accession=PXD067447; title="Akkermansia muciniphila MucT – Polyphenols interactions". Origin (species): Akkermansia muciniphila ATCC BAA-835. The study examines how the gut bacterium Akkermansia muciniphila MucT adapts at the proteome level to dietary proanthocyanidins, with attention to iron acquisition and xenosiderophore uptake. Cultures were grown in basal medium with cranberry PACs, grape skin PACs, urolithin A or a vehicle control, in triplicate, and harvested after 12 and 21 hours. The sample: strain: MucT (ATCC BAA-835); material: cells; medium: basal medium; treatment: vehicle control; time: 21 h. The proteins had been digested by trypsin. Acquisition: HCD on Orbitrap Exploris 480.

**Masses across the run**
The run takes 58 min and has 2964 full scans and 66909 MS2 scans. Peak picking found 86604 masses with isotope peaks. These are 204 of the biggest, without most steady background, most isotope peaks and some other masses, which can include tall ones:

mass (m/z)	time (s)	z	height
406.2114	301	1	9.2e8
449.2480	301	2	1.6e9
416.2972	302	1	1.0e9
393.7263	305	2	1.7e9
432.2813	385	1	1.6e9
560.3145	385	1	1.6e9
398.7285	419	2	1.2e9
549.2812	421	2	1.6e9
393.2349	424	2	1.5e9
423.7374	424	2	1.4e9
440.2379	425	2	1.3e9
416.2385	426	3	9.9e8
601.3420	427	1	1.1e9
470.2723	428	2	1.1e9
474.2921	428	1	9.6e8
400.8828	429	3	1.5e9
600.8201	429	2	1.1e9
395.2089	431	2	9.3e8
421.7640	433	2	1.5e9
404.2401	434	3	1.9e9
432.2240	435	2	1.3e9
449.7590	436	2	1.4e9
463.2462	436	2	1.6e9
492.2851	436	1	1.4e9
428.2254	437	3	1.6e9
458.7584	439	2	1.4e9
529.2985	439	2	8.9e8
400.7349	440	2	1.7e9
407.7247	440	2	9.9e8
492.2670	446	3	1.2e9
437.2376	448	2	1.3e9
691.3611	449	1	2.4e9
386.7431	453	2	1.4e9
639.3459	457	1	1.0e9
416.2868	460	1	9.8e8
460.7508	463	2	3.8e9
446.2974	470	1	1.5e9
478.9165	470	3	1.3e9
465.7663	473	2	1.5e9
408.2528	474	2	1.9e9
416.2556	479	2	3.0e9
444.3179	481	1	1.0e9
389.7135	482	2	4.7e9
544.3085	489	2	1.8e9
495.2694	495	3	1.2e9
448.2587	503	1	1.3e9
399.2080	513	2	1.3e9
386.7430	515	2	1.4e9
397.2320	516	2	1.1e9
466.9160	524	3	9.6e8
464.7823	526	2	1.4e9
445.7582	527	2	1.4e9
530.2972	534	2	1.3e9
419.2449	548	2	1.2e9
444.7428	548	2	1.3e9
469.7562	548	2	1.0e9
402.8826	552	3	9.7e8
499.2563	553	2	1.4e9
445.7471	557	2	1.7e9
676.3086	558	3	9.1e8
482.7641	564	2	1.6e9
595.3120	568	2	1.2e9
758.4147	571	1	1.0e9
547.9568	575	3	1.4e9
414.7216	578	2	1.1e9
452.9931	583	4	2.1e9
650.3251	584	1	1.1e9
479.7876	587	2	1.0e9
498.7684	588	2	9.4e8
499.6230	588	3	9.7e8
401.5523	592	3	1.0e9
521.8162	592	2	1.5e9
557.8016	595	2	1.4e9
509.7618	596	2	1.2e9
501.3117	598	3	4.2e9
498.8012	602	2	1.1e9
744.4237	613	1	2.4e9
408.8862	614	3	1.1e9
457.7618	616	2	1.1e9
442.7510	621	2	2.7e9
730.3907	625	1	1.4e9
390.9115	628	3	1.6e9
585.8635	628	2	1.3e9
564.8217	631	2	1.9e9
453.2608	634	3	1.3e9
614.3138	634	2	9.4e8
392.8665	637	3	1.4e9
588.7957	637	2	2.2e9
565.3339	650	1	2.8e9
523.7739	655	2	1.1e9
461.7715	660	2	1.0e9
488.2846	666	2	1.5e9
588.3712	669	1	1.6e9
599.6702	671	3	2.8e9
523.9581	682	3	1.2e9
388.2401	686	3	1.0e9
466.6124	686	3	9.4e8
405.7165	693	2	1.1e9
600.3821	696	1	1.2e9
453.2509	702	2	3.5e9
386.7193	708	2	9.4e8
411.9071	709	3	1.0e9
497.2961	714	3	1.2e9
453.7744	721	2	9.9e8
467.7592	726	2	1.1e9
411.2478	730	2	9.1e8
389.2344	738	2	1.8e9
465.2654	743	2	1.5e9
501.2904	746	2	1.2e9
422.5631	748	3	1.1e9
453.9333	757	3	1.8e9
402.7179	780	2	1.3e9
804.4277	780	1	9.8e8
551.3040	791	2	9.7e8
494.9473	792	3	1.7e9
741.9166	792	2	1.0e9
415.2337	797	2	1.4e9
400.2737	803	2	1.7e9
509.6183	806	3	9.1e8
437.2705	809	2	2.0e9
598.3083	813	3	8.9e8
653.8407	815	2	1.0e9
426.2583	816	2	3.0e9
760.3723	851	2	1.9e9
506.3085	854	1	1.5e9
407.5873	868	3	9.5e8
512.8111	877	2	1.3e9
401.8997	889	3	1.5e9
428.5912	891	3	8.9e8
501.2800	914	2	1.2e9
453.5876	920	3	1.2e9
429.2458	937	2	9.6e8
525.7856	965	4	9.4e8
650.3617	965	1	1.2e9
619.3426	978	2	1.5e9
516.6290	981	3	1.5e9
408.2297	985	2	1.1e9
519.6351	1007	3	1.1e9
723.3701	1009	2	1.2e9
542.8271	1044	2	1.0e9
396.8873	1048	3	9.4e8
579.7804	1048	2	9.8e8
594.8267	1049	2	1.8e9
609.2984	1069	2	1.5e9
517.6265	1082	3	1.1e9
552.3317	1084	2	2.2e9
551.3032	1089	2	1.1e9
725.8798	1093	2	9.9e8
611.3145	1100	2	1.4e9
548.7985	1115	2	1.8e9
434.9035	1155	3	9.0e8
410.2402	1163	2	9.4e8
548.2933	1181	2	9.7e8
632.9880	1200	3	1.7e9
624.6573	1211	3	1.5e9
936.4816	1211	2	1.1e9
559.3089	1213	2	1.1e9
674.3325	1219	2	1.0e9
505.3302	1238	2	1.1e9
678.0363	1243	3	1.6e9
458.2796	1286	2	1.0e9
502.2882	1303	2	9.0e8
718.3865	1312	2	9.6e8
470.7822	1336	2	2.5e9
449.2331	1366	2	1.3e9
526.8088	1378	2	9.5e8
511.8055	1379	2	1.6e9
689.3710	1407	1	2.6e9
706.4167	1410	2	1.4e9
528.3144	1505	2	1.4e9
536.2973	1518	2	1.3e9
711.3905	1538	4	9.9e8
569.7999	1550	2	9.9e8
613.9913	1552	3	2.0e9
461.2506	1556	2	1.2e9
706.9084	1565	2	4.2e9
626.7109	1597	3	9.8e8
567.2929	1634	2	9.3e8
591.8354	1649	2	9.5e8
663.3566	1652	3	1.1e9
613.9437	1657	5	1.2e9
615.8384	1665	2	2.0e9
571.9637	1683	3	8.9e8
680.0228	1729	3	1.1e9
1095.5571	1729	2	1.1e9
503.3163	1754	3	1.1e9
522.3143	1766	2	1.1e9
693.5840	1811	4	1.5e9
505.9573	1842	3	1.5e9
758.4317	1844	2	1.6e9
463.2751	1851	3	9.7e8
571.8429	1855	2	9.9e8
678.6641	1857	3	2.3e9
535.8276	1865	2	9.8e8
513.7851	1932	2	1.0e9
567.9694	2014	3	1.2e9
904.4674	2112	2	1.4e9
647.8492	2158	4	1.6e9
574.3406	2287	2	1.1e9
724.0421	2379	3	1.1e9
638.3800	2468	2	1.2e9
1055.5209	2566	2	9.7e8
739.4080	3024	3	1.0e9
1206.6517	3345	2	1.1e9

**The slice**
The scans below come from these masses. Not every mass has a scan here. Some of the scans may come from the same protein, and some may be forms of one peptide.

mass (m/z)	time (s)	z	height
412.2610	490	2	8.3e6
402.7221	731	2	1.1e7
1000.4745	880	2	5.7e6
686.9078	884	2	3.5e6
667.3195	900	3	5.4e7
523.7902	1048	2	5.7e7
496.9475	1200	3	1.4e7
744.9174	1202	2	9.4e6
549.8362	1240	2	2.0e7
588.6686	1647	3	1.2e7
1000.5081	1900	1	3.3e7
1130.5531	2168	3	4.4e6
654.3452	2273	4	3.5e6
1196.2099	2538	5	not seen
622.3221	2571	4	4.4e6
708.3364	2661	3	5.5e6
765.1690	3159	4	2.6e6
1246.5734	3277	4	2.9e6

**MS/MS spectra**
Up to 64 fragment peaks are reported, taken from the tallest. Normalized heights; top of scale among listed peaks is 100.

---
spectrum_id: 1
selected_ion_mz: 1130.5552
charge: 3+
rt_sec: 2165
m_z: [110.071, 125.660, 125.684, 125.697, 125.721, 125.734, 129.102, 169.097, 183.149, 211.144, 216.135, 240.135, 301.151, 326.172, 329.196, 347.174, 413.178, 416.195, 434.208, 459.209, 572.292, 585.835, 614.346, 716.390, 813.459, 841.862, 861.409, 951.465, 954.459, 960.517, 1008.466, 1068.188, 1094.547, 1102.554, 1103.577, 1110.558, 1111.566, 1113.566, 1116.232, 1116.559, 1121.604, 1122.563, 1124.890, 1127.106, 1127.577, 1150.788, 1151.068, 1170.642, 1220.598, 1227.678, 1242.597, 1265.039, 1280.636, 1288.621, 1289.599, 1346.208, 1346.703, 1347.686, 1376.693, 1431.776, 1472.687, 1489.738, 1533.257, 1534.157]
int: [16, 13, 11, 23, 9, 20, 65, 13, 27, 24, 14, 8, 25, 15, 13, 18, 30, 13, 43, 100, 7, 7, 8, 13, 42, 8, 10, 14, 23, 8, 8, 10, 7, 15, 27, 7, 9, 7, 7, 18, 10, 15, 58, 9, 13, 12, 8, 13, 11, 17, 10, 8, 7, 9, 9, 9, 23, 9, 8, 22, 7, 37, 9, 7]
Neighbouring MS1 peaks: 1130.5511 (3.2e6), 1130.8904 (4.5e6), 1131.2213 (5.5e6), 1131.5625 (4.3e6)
Ions assigned: 329.20 -> y3 +PGR | 813.46 -> y8 | 960.52 -> y9 +F | 1170.64 -> y11 +PL | 585.84 -> y11^2 | 1227.68 -> y12 +G | 614.35 -> y12^2 | 1431.78 -> y14 +GF | 716.39 -> y14^2 | 413.18 -> b4 | 951.47 -> b9 | 1008.47 -> b10 +G | 841.86 -> b17^2 | 1124.89 -> prec-NH3^3 | 110.07 -> imm H
Call: STHSPEQALGACGEQADYIGFGPLFPTGTKPGR
Confidence: strong
From: Thiamine-phosphate synthase (thiE, B2UNA3)

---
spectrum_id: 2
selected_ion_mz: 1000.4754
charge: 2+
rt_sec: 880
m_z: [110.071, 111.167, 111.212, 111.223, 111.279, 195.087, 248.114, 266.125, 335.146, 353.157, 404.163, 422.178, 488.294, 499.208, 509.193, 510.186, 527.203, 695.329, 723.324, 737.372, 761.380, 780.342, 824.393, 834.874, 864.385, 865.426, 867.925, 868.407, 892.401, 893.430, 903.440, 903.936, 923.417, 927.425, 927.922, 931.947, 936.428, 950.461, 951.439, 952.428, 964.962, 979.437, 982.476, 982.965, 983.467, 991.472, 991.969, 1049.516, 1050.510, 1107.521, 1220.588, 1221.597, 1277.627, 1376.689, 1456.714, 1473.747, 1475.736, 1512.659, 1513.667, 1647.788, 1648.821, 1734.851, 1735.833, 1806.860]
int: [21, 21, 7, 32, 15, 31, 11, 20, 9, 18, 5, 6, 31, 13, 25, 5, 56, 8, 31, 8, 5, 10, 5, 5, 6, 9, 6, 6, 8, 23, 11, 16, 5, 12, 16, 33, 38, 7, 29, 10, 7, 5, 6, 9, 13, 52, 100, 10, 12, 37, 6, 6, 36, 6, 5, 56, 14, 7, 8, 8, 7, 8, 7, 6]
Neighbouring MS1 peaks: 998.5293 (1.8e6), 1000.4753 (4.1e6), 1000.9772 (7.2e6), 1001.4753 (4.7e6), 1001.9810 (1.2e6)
Ions assigned: 1475.74 -> y13 | 931.95 -> y16^2 +EEE | 936.43 -> b8 | 923.42 -> y16-NH3^2 | 991.47 -> prec-H2O^2 | 991.97 -> prec-NH3^2 | 404.16 -> internal QGSM | 110.07 -> imm H
Call: HEEELLQGSMDQSLIDR
Confidence: weak
From: a variant or close relative of Deoxyguanosinetriphosphate triphosphohydrolase (CXU09_11230, A0AAP8NJE4), if the peptide is right

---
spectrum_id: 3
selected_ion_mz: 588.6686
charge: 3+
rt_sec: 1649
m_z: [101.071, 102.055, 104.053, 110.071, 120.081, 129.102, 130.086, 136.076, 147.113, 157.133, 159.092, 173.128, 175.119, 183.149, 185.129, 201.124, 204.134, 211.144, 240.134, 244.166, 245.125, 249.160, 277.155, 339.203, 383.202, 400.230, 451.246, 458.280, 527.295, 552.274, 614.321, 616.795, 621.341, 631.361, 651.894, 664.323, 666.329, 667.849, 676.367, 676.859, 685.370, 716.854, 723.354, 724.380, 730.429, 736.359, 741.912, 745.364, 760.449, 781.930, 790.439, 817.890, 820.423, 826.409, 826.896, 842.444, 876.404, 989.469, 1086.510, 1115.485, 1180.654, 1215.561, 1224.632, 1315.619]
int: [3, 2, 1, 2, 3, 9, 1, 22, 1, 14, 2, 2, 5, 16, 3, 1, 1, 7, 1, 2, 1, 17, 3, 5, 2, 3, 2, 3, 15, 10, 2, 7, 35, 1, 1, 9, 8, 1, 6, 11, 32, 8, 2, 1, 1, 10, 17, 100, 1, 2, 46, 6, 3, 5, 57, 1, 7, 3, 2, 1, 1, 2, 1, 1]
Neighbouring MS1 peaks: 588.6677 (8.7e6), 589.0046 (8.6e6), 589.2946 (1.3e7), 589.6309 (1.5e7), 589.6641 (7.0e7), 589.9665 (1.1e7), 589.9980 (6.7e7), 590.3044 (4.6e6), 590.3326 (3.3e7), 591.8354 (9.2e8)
Ions assigned: 175.12 -> y1 +R | 400.23 -> y3 +PQ | 458.28 -> y7^2 | 621.34 -> y10^2 +PND | 685.37 -> y11^2 +Q | 741.91 -> y12^2 +I | 790.44 -> y13^2 +P | 527.30 -> y13^3 | 185.13 -> b2 +AI | 383.20 -> y3-NH3 | 676.37 -> y11-H2O^2 | 676.86 -> y11-NH3^2 | 781.93 -> y13-NH3^2 | 157.13 -> a2 | 339.20 -> internal PIQ | 101.07 -> imm Q | 120.08 -> imm F
Call: AIPIQPNDRIFVPQR
Confidence: very strong
From: Polysaccharide export protein (Amuc_1414, B2UKW4)

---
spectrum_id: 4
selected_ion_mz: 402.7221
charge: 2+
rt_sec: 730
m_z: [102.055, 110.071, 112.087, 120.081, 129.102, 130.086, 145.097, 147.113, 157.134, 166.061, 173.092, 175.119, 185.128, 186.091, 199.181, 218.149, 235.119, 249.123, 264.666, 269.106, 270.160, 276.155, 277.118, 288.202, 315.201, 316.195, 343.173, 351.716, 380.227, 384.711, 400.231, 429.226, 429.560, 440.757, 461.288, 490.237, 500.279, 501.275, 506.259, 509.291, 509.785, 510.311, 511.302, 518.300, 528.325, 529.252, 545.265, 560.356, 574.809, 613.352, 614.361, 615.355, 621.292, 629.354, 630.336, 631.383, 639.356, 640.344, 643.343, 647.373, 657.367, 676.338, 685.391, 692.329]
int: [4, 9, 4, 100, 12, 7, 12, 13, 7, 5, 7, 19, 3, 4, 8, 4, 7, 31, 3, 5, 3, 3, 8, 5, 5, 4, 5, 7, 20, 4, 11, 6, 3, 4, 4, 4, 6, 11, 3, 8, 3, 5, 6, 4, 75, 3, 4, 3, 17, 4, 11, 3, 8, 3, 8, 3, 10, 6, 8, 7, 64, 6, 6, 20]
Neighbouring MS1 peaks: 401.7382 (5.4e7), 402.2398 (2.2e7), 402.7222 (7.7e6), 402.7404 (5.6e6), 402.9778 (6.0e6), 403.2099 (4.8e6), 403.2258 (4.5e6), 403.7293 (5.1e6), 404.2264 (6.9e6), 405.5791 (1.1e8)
Ions assigned: 147.11 -> y1 +K | 218.15 -> y2 +A | 315.20 -> y3 +P | 528.33 -> y5 +GR | 264.67 -> y5^2 | 657.37 -> y6 +E | 277.12 -> b2 +FE | 490.24 -> b4 +GR | 129.10 -> y1-H2O | 130.09 -> y1-NH3 | 511.30 -> y5-NH3 | 639.36 -> y6-H2O | 640.34 -> y6-NH3 | 249.12 -> a2 | 343.17 -> internal EGR | 102.06 -> imm E | 112.09 -> imm R-NH3 | 120.08 -> imm F
Call: FEGRPAK
Confidence: strong
From: Polysaccharide export protein (Amuc_1414, B2UKW4)

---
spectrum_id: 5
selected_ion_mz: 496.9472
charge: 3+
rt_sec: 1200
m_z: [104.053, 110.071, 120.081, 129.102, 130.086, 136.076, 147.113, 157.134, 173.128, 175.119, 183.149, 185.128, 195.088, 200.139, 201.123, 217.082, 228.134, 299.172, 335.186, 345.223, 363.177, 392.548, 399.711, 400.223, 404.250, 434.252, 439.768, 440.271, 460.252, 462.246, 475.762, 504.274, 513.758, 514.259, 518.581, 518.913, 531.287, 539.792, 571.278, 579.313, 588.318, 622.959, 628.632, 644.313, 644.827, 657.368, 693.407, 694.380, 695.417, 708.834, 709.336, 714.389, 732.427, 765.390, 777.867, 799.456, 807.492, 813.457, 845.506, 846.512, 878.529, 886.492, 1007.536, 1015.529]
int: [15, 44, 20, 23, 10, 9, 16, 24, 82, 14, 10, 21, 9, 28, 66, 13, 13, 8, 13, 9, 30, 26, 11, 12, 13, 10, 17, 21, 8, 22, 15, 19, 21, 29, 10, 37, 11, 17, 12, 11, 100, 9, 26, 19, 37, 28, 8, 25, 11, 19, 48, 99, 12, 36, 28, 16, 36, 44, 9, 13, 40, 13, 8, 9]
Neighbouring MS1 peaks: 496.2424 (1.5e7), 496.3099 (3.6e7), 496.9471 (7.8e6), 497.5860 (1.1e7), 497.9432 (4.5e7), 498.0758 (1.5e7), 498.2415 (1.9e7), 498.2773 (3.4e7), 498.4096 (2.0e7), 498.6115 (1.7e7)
Ions assigned: 175.12 -> y1 +R | 657.37 -> y6 | 714.39 -> y7 +G | 813.46 -> y8 +V | 475.76 -> y9^2 +H | 1007.54 -> y10 +G | 504.27 -> y10^2 | 539.79 -> y11^2 +A | 588.32 -> y12^2 +P | 392.55 -> y12^3 | 201.12 -> b2 +SL | 579.31 -> y12-H2O^2 | 173.13 -> a2 | 363.18 -> internal PAGH | 462.25 -> internal PAGHV | 110.07 -> imm H
Call: SLLPAGHVGPGTVQR
Confidence: very strong
From: Transposase IS200-like domain-containing protein (Amuc_2050, B2UP89)

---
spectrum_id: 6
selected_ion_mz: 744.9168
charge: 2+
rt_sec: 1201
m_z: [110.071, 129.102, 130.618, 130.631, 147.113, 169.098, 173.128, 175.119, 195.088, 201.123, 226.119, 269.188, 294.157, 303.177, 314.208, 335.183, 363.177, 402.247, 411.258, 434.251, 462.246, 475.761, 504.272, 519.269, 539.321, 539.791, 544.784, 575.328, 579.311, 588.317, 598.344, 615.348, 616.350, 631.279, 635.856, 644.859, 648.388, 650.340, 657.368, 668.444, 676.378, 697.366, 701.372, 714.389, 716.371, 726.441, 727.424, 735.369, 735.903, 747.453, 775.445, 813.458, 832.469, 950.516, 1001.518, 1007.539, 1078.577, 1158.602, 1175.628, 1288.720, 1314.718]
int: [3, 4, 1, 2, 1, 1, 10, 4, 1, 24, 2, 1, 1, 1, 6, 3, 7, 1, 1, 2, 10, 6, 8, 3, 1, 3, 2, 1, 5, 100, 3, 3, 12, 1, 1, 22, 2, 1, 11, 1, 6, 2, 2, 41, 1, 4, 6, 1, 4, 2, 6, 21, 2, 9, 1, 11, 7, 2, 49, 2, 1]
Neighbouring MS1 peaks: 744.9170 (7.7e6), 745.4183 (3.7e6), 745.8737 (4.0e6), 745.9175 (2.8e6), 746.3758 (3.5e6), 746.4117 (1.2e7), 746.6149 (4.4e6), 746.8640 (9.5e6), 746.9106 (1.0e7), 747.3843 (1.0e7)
Same neutral mass as scan 5, at another charge and at about the same time. Recurring here: scan 5's y6, y7, y8, y9^2, y10, y10^2, y11^2 and y12^2.
Ions assigned: 175.12 -> y1 +R | 303.18 -> y2 +Q | 402.25 -> y3 +V | 657.37 -> y6 +PGT | 714.39 -> y7 +G | 813.46 -> y8 +V | 950.52 -> y9 +H | 475.76 -> y9^2 | 1007.54 -> y10 +G | 504.27 -> y10^2 | 1078.58 -> y11 +A | 539.79 -> y11^2 | 1175.63 -> y12 +P | 588.32 -> y12^2 | 1288.72 -> y13 +L | 644.86 -> y13^2 | 201.12 -> b2 +SL | 314.21 -> b3 +L | 411.26 -> b4 +P | 539.32 -> b6 +AG | 676.38 -> b7 +H | 775.45 -> b8 +V | 832.47 -> b9 +G | 1314.72 -> b14 | 697.37 -> y7-NH3 | 1158.60 -> y12-NH3 | 579.31 -> y12-H2O^2 | 635.86 -> y13-H2O^2 | 173.13 -> a2 | 747.45 -> a8 | 169.10 -> internal PA | 195.09 -> internal GH | 226.12 -> internal PAG | 294.16 -> internal GHV | 363.18 -> internal PAGH | 462.25 -> internal PAGHV | 519.27 -> internal PAGHVG | 110.07 -> imm H
Call: SLLPAGHVGPGTVQR
Confidence: very strong
From: Transposase IS200-like domain-containing protein (Amuc_2050, B2UP89)

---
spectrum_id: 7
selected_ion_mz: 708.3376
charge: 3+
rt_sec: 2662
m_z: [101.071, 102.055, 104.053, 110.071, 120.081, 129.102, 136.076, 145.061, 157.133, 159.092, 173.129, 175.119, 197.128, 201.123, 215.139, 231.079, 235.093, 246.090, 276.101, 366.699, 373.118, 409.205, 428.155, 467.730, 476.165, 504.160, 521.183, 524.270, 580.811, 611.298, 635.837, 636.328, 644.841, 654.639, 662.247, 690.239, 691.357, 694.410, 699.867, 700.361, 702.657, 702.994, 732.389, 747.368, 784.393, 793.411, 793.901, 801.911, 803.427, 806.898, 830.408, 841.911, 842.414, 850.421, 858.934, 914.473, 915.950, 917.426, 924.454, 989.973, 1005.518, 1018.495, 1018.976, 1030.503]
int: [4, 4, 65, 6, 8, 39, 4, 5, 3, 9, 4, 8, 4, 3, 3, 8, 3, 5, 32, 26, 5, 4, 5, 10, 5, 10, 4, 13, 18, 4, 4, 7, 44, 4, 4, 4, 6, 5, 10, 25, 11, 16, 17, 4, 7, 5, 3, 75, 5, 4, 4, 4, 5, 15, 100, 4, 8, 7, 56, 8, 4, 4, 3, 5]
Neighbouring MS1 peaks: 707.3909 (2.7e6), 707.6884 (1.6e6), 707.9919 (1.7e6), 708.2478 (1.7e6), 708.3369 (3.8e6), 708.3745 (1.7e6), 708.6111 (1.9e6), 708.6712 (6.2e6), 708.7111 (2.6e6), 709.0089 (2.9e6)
Ions assigned: 175.12 -> y1 +R | 732.39 -> y6 | 366.70 -> y6^2 | 467.73 -> y8^2 +SD | 524.27 -> y9^2 +L | 580.81 -> y10^2 +L | 644.84 -> y11^2 +Q | 801.91 -> y13^2 +WQ | 858.93 -> y14^2 +N | 924.45 -> y15^2 +M | 989.97 -> y16^2 +M | 145.06 -> b2 +SG | 276.10 -> b3 +M | 521.18 -> b5 +MN | 917.43 -> y8-NH3 | 1030.50 -> y9-NH3 | 635.84 -> y11-H2O^2 | 636.33 -> y11-NH3^2 | 699.87 -> y12-H2O^2 | 700.36 -> y12-NH3^2 | 850.42 -> y14-NH3^2 | 504.16 -> b5-NH3 | 690.24 -> b6-NH3 | 702.66 -> prec-NH3^3 | 173.13 -> internal LS-CO | 201.12 -> internal LS | 246.09 -> internal MN | 101.07 -> imm Q | 104.05 -> imm M | 159.09 -> imm W | 702.99 -> prec-NH3^3+i
Call: SGMMNWQQLLSDARWGSR
Confidence: very strong
From: Deoxyguanosinetriphosphate triphosphohydrolase (CXU09_11230, A0AAP8NJE4)

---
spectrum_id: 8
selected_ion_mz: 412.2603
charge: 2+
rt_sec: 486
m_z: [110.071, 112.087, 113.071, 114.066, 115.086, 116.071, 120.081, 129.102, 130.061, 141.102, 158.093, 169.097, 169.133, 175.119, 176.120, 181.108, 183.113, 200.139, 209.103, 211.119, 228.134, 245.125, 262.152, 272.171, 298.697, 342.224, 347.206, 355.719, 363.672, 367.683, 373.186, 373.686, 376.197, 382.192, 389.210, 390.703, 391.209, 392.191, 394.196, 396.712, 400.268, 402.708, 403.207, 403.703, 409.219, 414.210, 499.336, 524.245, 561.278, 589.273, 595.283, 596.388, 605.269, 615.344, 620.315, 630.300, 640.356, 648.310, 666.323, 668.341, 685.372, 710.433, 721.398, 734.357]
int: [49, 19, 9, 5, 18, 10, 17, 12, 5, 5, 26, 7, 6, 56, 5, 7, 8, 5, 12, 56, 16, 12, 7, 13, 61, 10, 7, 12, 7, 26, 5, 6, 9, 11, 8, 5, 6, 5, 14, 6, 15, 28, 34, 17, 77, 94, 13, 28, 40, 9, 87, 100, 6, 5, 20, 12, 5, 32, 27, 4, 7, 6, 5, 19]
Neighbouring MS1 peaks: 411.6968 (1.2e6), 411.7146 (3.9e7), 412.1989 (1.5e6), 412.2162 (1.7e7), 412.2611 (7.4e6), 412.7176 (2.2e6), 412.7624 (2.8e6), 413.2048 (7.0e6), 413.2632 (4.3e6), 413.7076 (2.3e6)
Ions assigned: 175.12 -> y1 +R | 272.17 -> y2 +P | 400.27 -> y3 +K | 499.34 -> y4 +V | 596.39 -> y5 +P | 298.70 -> y5^2 | 710.43 -> y6 +N | 355.72 -> y6^2 | 228.13 -> b2 +IN | 158.09 -> y1-NH3 | 347.21 -> y6-NH3^2 | 200.14 -> a2 | 112.09 -> imm R-NH3 | 176.12 -> y1+i
Call: INPVKPR
Confidence: very strong
From: YkgJ family cysteine cluster protein (Amuc_1893, B2UN96)
Further peaks fit a co-eluting peptide: ARADFSR [z=2] - 262.15 -> y2 | 409.22 -> y3 | 414.21 -> b4 | 524.25 -> y4 | 561.28 -> b5 | 595.28 -> y5 | 648.31 -> b6

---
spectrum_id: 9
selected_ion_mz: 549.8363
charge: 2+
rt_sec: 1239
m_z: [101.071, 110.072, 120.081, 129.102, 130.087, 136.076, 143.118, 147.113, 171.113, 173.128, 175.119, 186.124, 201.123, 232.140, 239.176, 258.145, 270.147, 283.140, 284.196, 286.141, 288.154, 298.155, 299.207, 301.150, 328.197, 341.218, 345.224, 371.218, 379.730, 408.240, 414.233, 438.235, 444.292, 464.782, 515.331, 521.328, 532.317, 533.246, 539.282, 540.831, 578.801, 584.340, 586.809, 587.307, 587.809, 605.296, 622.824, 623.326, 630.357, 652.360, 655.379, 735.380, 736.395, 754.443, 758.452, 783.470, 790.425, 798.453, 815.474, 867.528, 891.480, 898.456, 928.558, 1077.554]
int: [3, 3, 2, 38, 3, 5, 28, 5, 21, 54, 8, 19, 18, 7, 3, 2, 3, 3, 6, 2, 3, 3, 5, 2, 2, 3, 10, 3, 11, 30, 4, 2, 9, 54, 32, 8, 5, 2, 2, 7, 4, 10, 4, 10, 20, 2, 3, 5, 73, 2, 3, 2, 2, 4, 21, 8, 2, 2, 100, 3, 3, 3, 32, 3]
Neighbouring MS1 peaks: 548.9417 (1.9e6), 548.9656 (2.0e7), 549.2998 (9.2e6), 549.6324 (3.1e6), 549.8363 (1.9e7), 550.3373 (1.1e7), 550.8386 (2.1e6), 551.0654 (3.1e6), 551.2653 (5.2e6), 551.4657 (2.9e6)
Ions assigned: 175.12 -> y1 +R | 232.14 -> y2 +G | 345.22 -> y3 +I | 444.29 -> y4 +V | 515.33 -> y5 +A | 630.36 -> y6 +D | 758.45 -> y7 +K | 379.73 -> y7^2 | 815.47 -> y8 +G | 408.24 -> y8^2 | 928.56 -> y9 +L | 464.78 -> y9^2 | 521.33 -> y10^2 +L | 171.11 -> b2 +GL | 284.20 -> b3 +L | 341.22 -> b4 +G | 584.34 -> b6 +KD | 655.38 -> b7 +A | 754.44 -> b8 +V | 867.53 -> b9 +I | 371.22 -> y7-NH3^2 | 798.45 -> y8-NH3 | 143.12 -> a2 | 540.83 -> prec-H2O^2 | 186.12 -> internal GK | 286.14 -> internal DAV | 299.21 -> internal LGK | 301.15 -> internal GKD | 414.23 -> internal LGKD
Call: GLLGKDAVIGR
Confidence: very strong
From: Thiamine-phosphate synthase (thiE, B2UNA3)

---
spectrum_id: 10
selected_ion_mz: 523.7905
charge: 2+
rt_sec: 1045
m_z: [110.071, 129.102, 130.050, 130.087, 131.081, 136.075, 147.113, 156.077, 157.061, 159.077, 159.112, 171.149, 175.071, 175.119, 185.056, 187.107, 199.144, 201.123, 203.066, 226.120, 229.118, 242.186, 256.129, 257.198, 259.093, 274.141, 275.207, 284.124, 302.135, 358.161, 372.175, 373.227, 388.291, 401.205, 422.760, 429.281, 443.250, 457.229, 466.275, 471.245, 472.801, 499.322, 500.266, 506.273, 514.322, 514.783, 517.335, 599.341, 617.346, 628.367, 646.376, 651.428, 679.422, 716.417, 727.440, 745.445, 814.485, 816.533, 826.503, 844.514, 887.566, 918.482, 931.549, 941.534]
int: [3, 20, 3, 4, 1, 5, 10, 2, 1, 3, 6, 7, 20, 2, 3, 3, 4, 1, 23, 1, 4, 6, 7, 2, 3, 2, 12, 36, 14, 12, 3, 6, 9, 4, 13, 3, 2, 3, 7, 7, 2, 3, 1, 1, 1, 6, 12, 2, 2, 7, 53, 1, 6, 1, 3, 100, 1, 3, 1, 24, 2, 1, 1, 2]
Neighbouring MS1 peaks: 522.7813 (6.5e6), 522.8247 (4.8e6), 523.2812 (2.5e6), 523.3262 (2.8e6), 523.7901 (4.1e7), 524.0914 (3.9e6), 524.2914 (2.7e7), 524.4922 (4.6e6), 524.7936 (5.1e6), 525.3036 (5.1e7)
Ions assigned: -
Call: none found

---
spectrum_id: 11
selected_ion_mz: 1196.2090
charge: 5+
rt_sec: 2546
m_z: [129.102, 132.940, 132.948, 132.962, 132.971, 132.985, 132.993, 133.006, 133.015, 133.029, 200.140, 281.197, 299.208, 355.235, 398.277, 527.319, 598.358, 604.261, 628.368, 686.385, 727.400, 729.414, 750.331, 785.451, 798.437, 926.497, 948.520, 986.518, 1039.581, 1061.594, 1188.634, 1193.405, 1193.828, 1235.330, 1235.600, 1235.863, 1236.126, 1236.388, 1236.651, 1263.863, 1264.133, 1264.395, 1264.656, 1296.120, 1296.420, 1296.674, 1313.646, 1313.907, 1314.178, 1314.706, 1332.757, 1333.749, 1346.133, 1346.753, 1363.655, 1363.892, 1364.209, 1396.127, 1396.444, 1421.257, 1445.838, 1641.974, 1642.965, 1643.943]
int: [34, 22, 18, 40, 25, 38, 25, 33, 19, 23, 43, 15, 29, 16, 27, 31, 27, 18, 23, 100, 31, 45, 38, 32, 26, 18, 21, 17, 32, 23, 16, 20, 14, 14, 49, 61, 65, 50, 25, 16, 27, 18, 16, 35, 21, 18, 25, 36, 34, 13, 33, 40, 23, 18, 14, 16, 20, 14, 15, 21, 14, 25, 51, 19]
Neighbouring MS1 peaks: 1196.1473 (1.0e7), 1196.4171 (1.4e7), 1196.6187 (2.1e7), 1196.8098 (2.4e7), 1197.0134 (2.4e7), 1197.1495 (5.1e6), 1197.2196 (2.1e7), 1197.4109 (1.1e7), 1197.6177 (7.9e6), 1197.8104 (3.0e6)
Ions assigned: -
Call: unknown

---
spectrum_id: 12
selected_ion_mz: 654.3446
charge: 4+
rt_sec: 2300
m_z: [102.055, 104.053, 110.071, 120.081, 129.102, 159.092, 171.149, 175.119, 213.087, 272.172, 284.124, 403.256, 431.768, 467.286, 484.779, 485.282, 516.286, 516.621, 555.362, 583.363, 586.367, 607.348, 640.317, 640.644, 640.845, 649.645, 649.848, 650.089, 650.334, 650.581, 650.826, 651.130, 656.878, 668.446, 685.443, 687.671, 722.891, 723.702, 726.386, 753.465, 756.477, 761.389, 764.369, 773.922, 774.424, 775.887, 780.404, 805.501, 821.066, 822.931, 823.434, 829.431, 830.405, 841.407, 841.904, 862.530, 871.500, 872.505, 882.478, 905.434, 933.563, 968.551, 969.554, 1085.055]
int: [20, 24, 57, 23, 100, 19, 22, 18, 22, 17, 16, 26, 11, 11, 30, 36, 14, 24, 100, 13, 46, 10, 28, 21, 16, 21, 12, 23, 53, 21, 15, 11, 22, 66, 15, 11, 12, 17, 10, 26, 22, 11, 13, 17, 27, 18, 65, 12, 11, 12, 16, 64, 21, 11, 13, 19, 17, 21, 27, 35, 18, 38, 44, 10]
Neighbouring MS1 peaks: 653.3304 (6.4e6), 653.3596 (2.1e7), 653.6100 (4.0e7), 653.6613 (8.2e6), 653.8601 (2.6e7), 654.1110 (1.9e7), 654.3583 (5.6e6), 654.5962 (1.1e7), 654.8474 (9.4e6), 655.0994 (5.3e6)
Ions assigned: 175.12 -> y1 +R | 272.17 -> y2 +P | 555.36 -> y5 +GLI | 668.45 -> y6 +L | 805.50 -> y7 +H | 403.26 -> y7^2 | 862.53 -> y8 +G | 431.77 -> y8^2 | 933.56 -> y9 +A | 467.29 -> y9^2 | 1085.06 -> y20^2 | 723.70 -> y20^3 | 761.39 -> y21^3 +I | 780.40 -> y22^3 +G | 829.43 -> y23^3 +F | 775.89 -> b14^2 | 841.41 -> b15^2 +M | 905.43 -> b17^2 +AG | 649.65 -> b18^3 +H | 640.85 -> y12-H2O^2 | 485.28 -> b5-H2O | 650.09 -> prec-NH3^4 | 102.06 -> imm E | 104.05 -> imm M | 110.07 -> imm H | 120.08 -> imm F | 650.33 -> prec-NH3^4+i | 650.58 -> prec-NH3^4+2i | 650.83 -> prec-NH3^4+3i | 841.90 -> b15^2+i
Call: KFGIGEQEREAASFMAGHLGLIPR
Confidence: very strong
From: Deoxyguanosinetriphosphate triphosphohydrolase (CXU09_11230, A0AAP8NJE4)
Further peaks fit a co-eluting peptide: VRVLDGIKMEAVMAEPDAVNALIR [z=4] - 586.37 -> y5 | 753.47 -> b7 | 756.48 -> y7 | 871.50 -> y8 | 968.55 -> y9

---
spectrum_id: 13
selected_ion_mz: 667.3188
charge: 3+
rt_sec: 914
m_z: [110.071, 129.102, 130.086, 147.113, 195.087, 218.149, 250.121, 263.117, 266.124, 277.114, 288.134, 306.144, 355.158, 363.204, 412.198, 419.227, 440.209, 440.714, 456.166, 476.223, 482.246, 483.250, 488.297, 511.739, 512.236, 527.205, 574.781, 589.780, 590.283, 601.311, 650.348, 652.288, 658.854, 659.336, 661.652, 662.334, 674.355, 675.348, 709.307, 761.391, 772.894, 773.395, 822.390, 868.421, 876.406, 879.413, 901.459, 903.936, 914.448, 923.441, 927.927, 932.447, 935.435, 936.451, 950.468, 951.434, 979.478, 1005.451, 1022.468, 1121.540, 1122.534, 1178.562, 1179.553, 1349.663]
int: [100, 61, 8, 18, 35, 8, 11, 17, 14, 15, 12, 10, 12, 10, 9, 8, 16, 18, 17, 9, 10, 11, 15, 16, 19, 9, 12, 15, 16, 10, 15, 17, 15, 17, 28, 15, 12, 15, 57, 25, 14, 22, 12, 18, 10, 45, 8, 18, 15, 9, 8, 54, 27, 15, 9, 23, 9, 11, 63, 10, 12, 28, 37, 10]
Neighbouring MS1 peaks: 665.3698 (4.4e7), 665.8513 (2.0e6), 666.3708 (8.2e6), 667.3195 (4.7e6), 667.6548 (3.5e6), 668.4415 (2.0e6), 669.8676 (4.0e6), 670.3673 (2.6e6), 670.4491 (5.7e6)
Ions assigned: 879.41 -> b7 | 440.21 -> b7^2 | 936.45 -> b8 +G | 512.24 -> b9^2 +S | 1005.45 -> b9-H2O | 110.07 -> imm H | 440.71 -> b7^2+i
Call: HEEELLQGSMDQSLIDR
Confidence: weak
From: a variant or close relative of Deoxyguanosinetriphosphate triphosphohydrolase (CXU09_11230, A0AAP8NJE4), if the peptide is right

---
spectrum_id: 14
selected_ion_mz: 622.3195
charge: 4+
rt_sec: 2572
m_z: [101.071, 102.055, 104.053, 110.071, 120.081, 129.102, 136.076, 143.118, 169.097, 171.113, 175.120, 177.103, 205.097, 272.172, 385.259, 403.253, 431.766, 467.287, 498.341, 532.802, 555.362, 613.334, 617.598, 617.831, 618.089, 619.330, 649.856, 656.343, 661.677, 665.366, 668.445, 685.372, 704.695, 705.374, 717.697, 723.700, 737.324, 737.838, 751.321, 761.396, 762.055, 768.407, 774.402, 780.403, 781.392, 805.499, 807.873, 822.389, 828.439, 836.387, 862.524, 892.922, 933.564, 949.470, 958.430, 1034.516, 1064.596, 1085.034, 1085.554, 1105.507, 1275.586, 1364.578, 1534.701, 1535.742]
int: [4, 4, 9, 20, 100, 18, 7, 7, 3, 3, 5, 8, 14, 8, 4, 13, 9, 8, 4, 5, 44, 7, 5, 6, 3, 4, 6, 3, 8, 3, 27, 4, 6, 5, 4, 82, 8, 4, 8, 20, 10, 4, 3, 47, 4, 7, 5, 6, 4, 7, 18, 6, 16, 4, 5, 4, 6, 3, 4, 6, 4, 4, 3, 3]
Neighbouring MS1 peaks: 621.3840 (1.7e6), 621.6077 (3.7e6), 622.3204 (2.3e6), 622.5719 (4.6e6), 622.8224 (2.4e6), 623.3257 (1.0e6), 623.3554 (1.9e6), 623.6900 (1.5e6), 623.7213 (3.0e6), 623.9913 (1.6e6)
Compared with scan 12, the neutral mass is about 128.10 Da lighter. Recurring here: scan 12's y8, y8^2, y9, y9^2, y20^2, y20^3, y21^3 and y22^3.
Ions assigned: 175.12 -> y1 +R | 272.17 -> y2 +P | 385.26 -> y3 +I | 498.34 -> y4 +L | 555.36 -> y5 +G | 668.45 -> y6 +L | 805.50 -> y7 +H | 403.25 -> y7^2 | 862.52 -> y8 +G | 431.77 -> y8^2 | 933.56 -> y9 +A | 467.29 -> y9^2 | 1064.60 -> y10 +M | 532.80 -> y10^2 | 649.86 -> y12^2 +SF | 685.37 -> y13^2 +A | 661.68 -> y18^3 | 704.70 -> y19^3 +E | 1085.03 -> y20^2 +G | 723.70 -> y20^3 | 761.40 -> y21^3 +I | 780.40 -> y22^3 +G | 205.10 -> b2 +FG | 1275.59 -> b12 | 177.10 -> a2 | 143.12 -> internal GI-CO | 171.11 -> internal GI | 101.07 -> imm Q | 102.06 -> imm E | 104.05 -> imm M | 110.07 -> imm H | 120.08 -> imm F
Call: FGIGEQEREAASFMAGHLGLIPR
Confidence: very strong
From: Deoxyguanosinetriphosphate triphosphohydrolase (CXU09_11230, A0AAP8NJE4)

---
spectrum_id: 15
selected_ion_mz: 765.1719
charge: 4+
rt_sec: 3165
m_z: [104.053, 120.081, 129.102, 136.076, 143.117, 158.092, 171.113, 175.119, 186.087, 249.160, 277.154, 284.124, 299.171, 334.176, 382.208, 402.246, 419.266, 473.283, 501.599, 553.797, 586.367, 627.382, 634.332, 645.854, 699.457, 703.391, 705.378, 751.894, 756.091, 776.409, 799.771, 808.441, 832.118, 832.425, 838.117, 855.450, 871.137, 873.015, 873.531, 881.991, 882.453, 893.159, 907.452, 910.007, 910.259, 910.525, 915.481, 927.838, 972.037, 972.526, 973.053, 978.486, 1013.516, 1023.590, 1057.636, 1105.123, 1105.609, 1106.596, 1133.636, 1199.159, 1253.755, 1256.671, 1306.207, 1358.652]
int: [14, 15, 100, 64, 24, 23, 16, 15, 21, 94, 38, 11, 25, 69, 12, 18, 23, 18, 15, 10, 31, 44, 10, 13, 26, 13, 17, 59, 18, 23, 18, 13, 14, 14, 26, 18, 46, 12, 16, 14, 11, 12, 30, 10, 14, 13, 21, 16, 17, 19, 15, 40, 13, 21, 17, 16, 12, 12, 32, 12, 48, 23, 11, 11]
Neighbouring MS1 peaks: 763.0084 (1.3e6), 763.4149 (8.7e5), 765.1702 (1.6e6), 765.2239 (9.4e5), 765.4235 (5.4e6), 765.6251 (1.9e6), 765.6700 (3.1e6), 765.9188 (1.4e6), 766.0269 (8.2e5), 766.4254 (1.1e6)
Ions assigned: 175.12 -> y1 +R | 402.25 -> y4 +GGL | 473.28 -> y5 +A | 586.37 -> y6 +L | 699.46 -> y7 +L | 1057.64 -> y10 +TEK | 1253.76 -> y12 +PV | 627.38 -> y12^2 | 873.02 -> y16^2 | 973.05 -> y18^2 +AE | 1023.59 -> y19^2 +T | 1105.12 -> y20^2 +Y | 1133.64 -> y21^2 +G | 756.09 -> y21^3 | 1199.16 -> y22^2 +M | 799.77 -> y22^3 | 1256.67 -> y23^2 +D | 838.12 -> y23^3 | 1306.21 -> y24^2 +V | 871.14 -> y24^3 | 927.84 -> y26^3 +GI | 277.15 -> b2 +LY | 334.18 -> b3 +G | 158.09 -> y1-NH3 | 249.16 -> a2 | 143.12 -> internal GI-CO | 171.11 -> internal GI | 186.09 -> internal AGG | 299.17 -> internal LAGG | 104.05 -> imm M | 136.08 -> imm Y
Call: LYGIVDMGYTAEHQLLPVTEKLLAGGLR
Confidence: strong
From: Thiamine-phosphate synthase (thiE, B2UNA3)

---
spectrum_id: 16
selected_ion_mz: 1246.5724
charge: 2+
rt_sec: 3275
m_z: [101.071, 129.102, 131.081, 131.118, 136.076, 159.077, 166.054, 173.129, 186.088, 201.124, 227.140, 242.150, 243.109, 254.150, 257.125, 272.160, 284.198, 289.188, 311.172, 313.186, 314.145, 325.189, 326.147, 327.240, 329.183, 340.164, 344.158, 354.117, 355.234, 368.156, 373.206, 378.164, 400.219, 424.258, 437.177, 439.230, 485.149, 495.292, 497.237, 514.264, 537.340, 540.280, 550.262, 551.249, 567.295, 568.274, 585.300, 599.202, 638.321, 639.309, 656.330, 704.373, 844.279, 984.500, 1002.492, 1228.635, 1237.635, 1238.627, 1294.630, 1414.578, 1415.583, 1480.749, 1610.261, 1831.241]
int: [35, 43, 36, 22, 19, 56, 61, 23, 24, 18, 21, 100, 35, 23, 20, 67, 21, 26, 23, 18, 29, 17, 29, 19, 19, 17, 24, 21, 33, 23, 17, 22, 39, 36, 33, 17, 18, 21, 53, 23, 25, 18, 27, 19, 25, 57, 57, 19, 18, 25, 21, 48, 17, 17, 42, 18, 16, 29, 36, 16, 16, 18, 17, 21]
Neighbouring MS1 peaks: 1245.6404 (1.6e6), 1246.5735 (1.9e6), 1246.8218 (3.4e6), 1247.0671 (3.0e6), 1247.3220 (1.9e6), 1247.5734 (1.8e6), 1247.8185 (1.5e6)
Ions assigned: 439.23 -> y3 +TYR | 568.27 -> y4 +E | 550.26 -> y4-H2O | 551.25 -> y4-NH3 | 136.08 -> imm Y
Call: LEHMLDYISGMTDSFALETYR
Confidence: weak
From: a variant or close relative of Deoxyguanosinetriphosphate triphosphohydrolase (CXU09_11230, A0AAP8NJE4), if the peptide is right

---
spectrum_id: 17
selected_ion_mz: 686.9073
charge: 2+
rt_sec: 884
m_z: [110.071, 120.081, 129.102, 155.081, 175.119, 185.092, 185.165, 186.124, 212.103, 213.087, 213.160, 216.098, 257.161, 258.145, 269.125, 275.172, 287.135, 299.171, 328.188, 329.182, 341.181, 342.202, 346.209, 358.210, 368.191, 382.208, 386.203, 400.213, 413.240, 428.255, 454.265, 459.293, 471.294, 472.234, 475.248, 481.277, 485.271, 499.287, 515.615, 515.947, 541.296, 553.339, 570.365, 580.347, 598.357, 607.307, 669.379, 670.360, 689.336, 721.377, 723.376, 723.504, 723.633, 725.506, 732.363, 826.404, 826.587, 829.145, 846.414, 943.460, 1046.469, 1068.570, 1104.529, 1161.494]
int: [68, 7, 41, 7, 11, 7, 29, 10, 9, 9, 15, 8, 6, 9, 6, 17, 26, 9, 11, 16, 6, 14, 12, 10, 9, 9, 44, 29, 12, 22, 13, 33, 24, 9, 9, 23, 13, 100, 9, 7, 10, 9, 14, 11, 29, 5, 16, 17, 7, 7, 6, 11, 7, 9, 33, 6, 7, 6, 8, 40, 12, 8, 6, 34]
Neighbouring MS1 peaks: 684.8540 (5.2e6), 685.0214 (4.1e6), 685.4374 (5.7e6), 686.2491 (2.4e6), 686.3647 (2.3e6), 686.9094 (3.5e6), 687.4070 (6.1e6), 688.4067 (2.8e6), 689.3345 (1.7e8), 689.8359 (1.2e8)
Ions assigned: -
Call: unidentified
Part of the spectrum fits: VIDCPNPSSGQTR [z=2] - 175.12 -> y1 | 213.16 -> b2 | 328.19 -> b3 | 732.36 -> y7 | 943.46 -> y9 | 1046.47 -> y10 | 1161.49 -> y11

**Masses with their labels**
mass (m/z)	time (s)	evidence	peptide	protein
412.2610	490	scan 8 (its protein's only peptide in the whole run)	INPVKPR	YkgJ family cysteine cluster protein (B2UN96) (rests on one peptide)
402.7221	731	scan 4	FEGRPAK	Polysaccharide export protein (B2UKW4)
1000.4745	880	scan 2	HEEELLQGSMDQSLIDR (uncertain)	a variant or close relative of Deoxyguanosinetriphosphate triphosphohydrolase (A0AAP8NJE4), if the peptide is right
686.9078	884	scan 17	unlabelled	-
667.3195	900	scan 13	HEEELLQGSMDQSLIDR (uncertain)	a variant or close relative of Deoxyguanosinetriphosphate triphosphohydrolase (A0AAP8NJE4), if the peptide is right
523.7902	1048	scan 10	unlabelled	-
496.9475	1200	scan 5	SLLPAGHVGPGTVQR	Transposase IS200-like domain-containing protein (B2UP89)
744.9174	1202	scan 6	SLLPAGHVGPGTVQR	Transposase IS200-like domain-containing protein (B2UP89)
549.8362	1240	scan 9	GLLGKDAVIGR	thiE
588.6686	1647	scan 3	AIPIQPNDRIFVPQR	Polysaccharide export protein (B2UKW4)
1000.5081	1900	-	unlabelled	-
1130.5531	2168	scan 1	STHSPEQALGACGEQADYIGFGPLFPTGTKPGR	thiE
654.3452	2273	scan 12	KFGIGEQEREAASFMAGHLGLIPR	Deoxyguanosinetriphosphate triphosphohydrolase (A0AAP8NJE4)
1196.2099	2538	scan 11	unlabelled	-
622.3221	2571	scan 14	FGIGEQEREAASFMAGHLGLIPR	Deoxyguanosinetriphosphate triphosphohydrolase (A0AAP8NJE4)
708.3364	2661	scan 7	SGMMNWQQLLSDARWGSR	Deoxyguanosinetriphosphate triphosphohydrolase (A0AAP8NJE4)
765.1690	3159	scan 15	LYGIVDMGYTAEHQLLPVTEKLLAGGLR	thiE
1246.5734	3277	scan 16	LEHMLDYISGMTDSFALETYR (uncertain)	a variant or close relative of Deoxyguanosinetriphosphate triphosphohydrolase (A0AAP8NJE4), if the peptide is right

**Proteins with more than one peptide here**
- Scans 1, 9 and 15: 3 peptides of Thiamine-phosphate synthase (thiE, B2UNA3). These scans cover residues 12-39 and 102-145 of its 214 residues.
- Scans 3 and 4: 2 peptides of Polysaccharide export protein (Amuc_1414, B2UKW4). These scans cover residues 175-189 and 192-198 of its 201 residues.
- Scans 7, 12 and 14: 3 peptides of Deoxyguanosinetriphosphate triphosphohydrolase (CXU09_11230, A0AAP8NJE4). These scans cover residues 2-19 and 203-226 of its 442 residues. Scans 2, 13 and 16 may belong here too.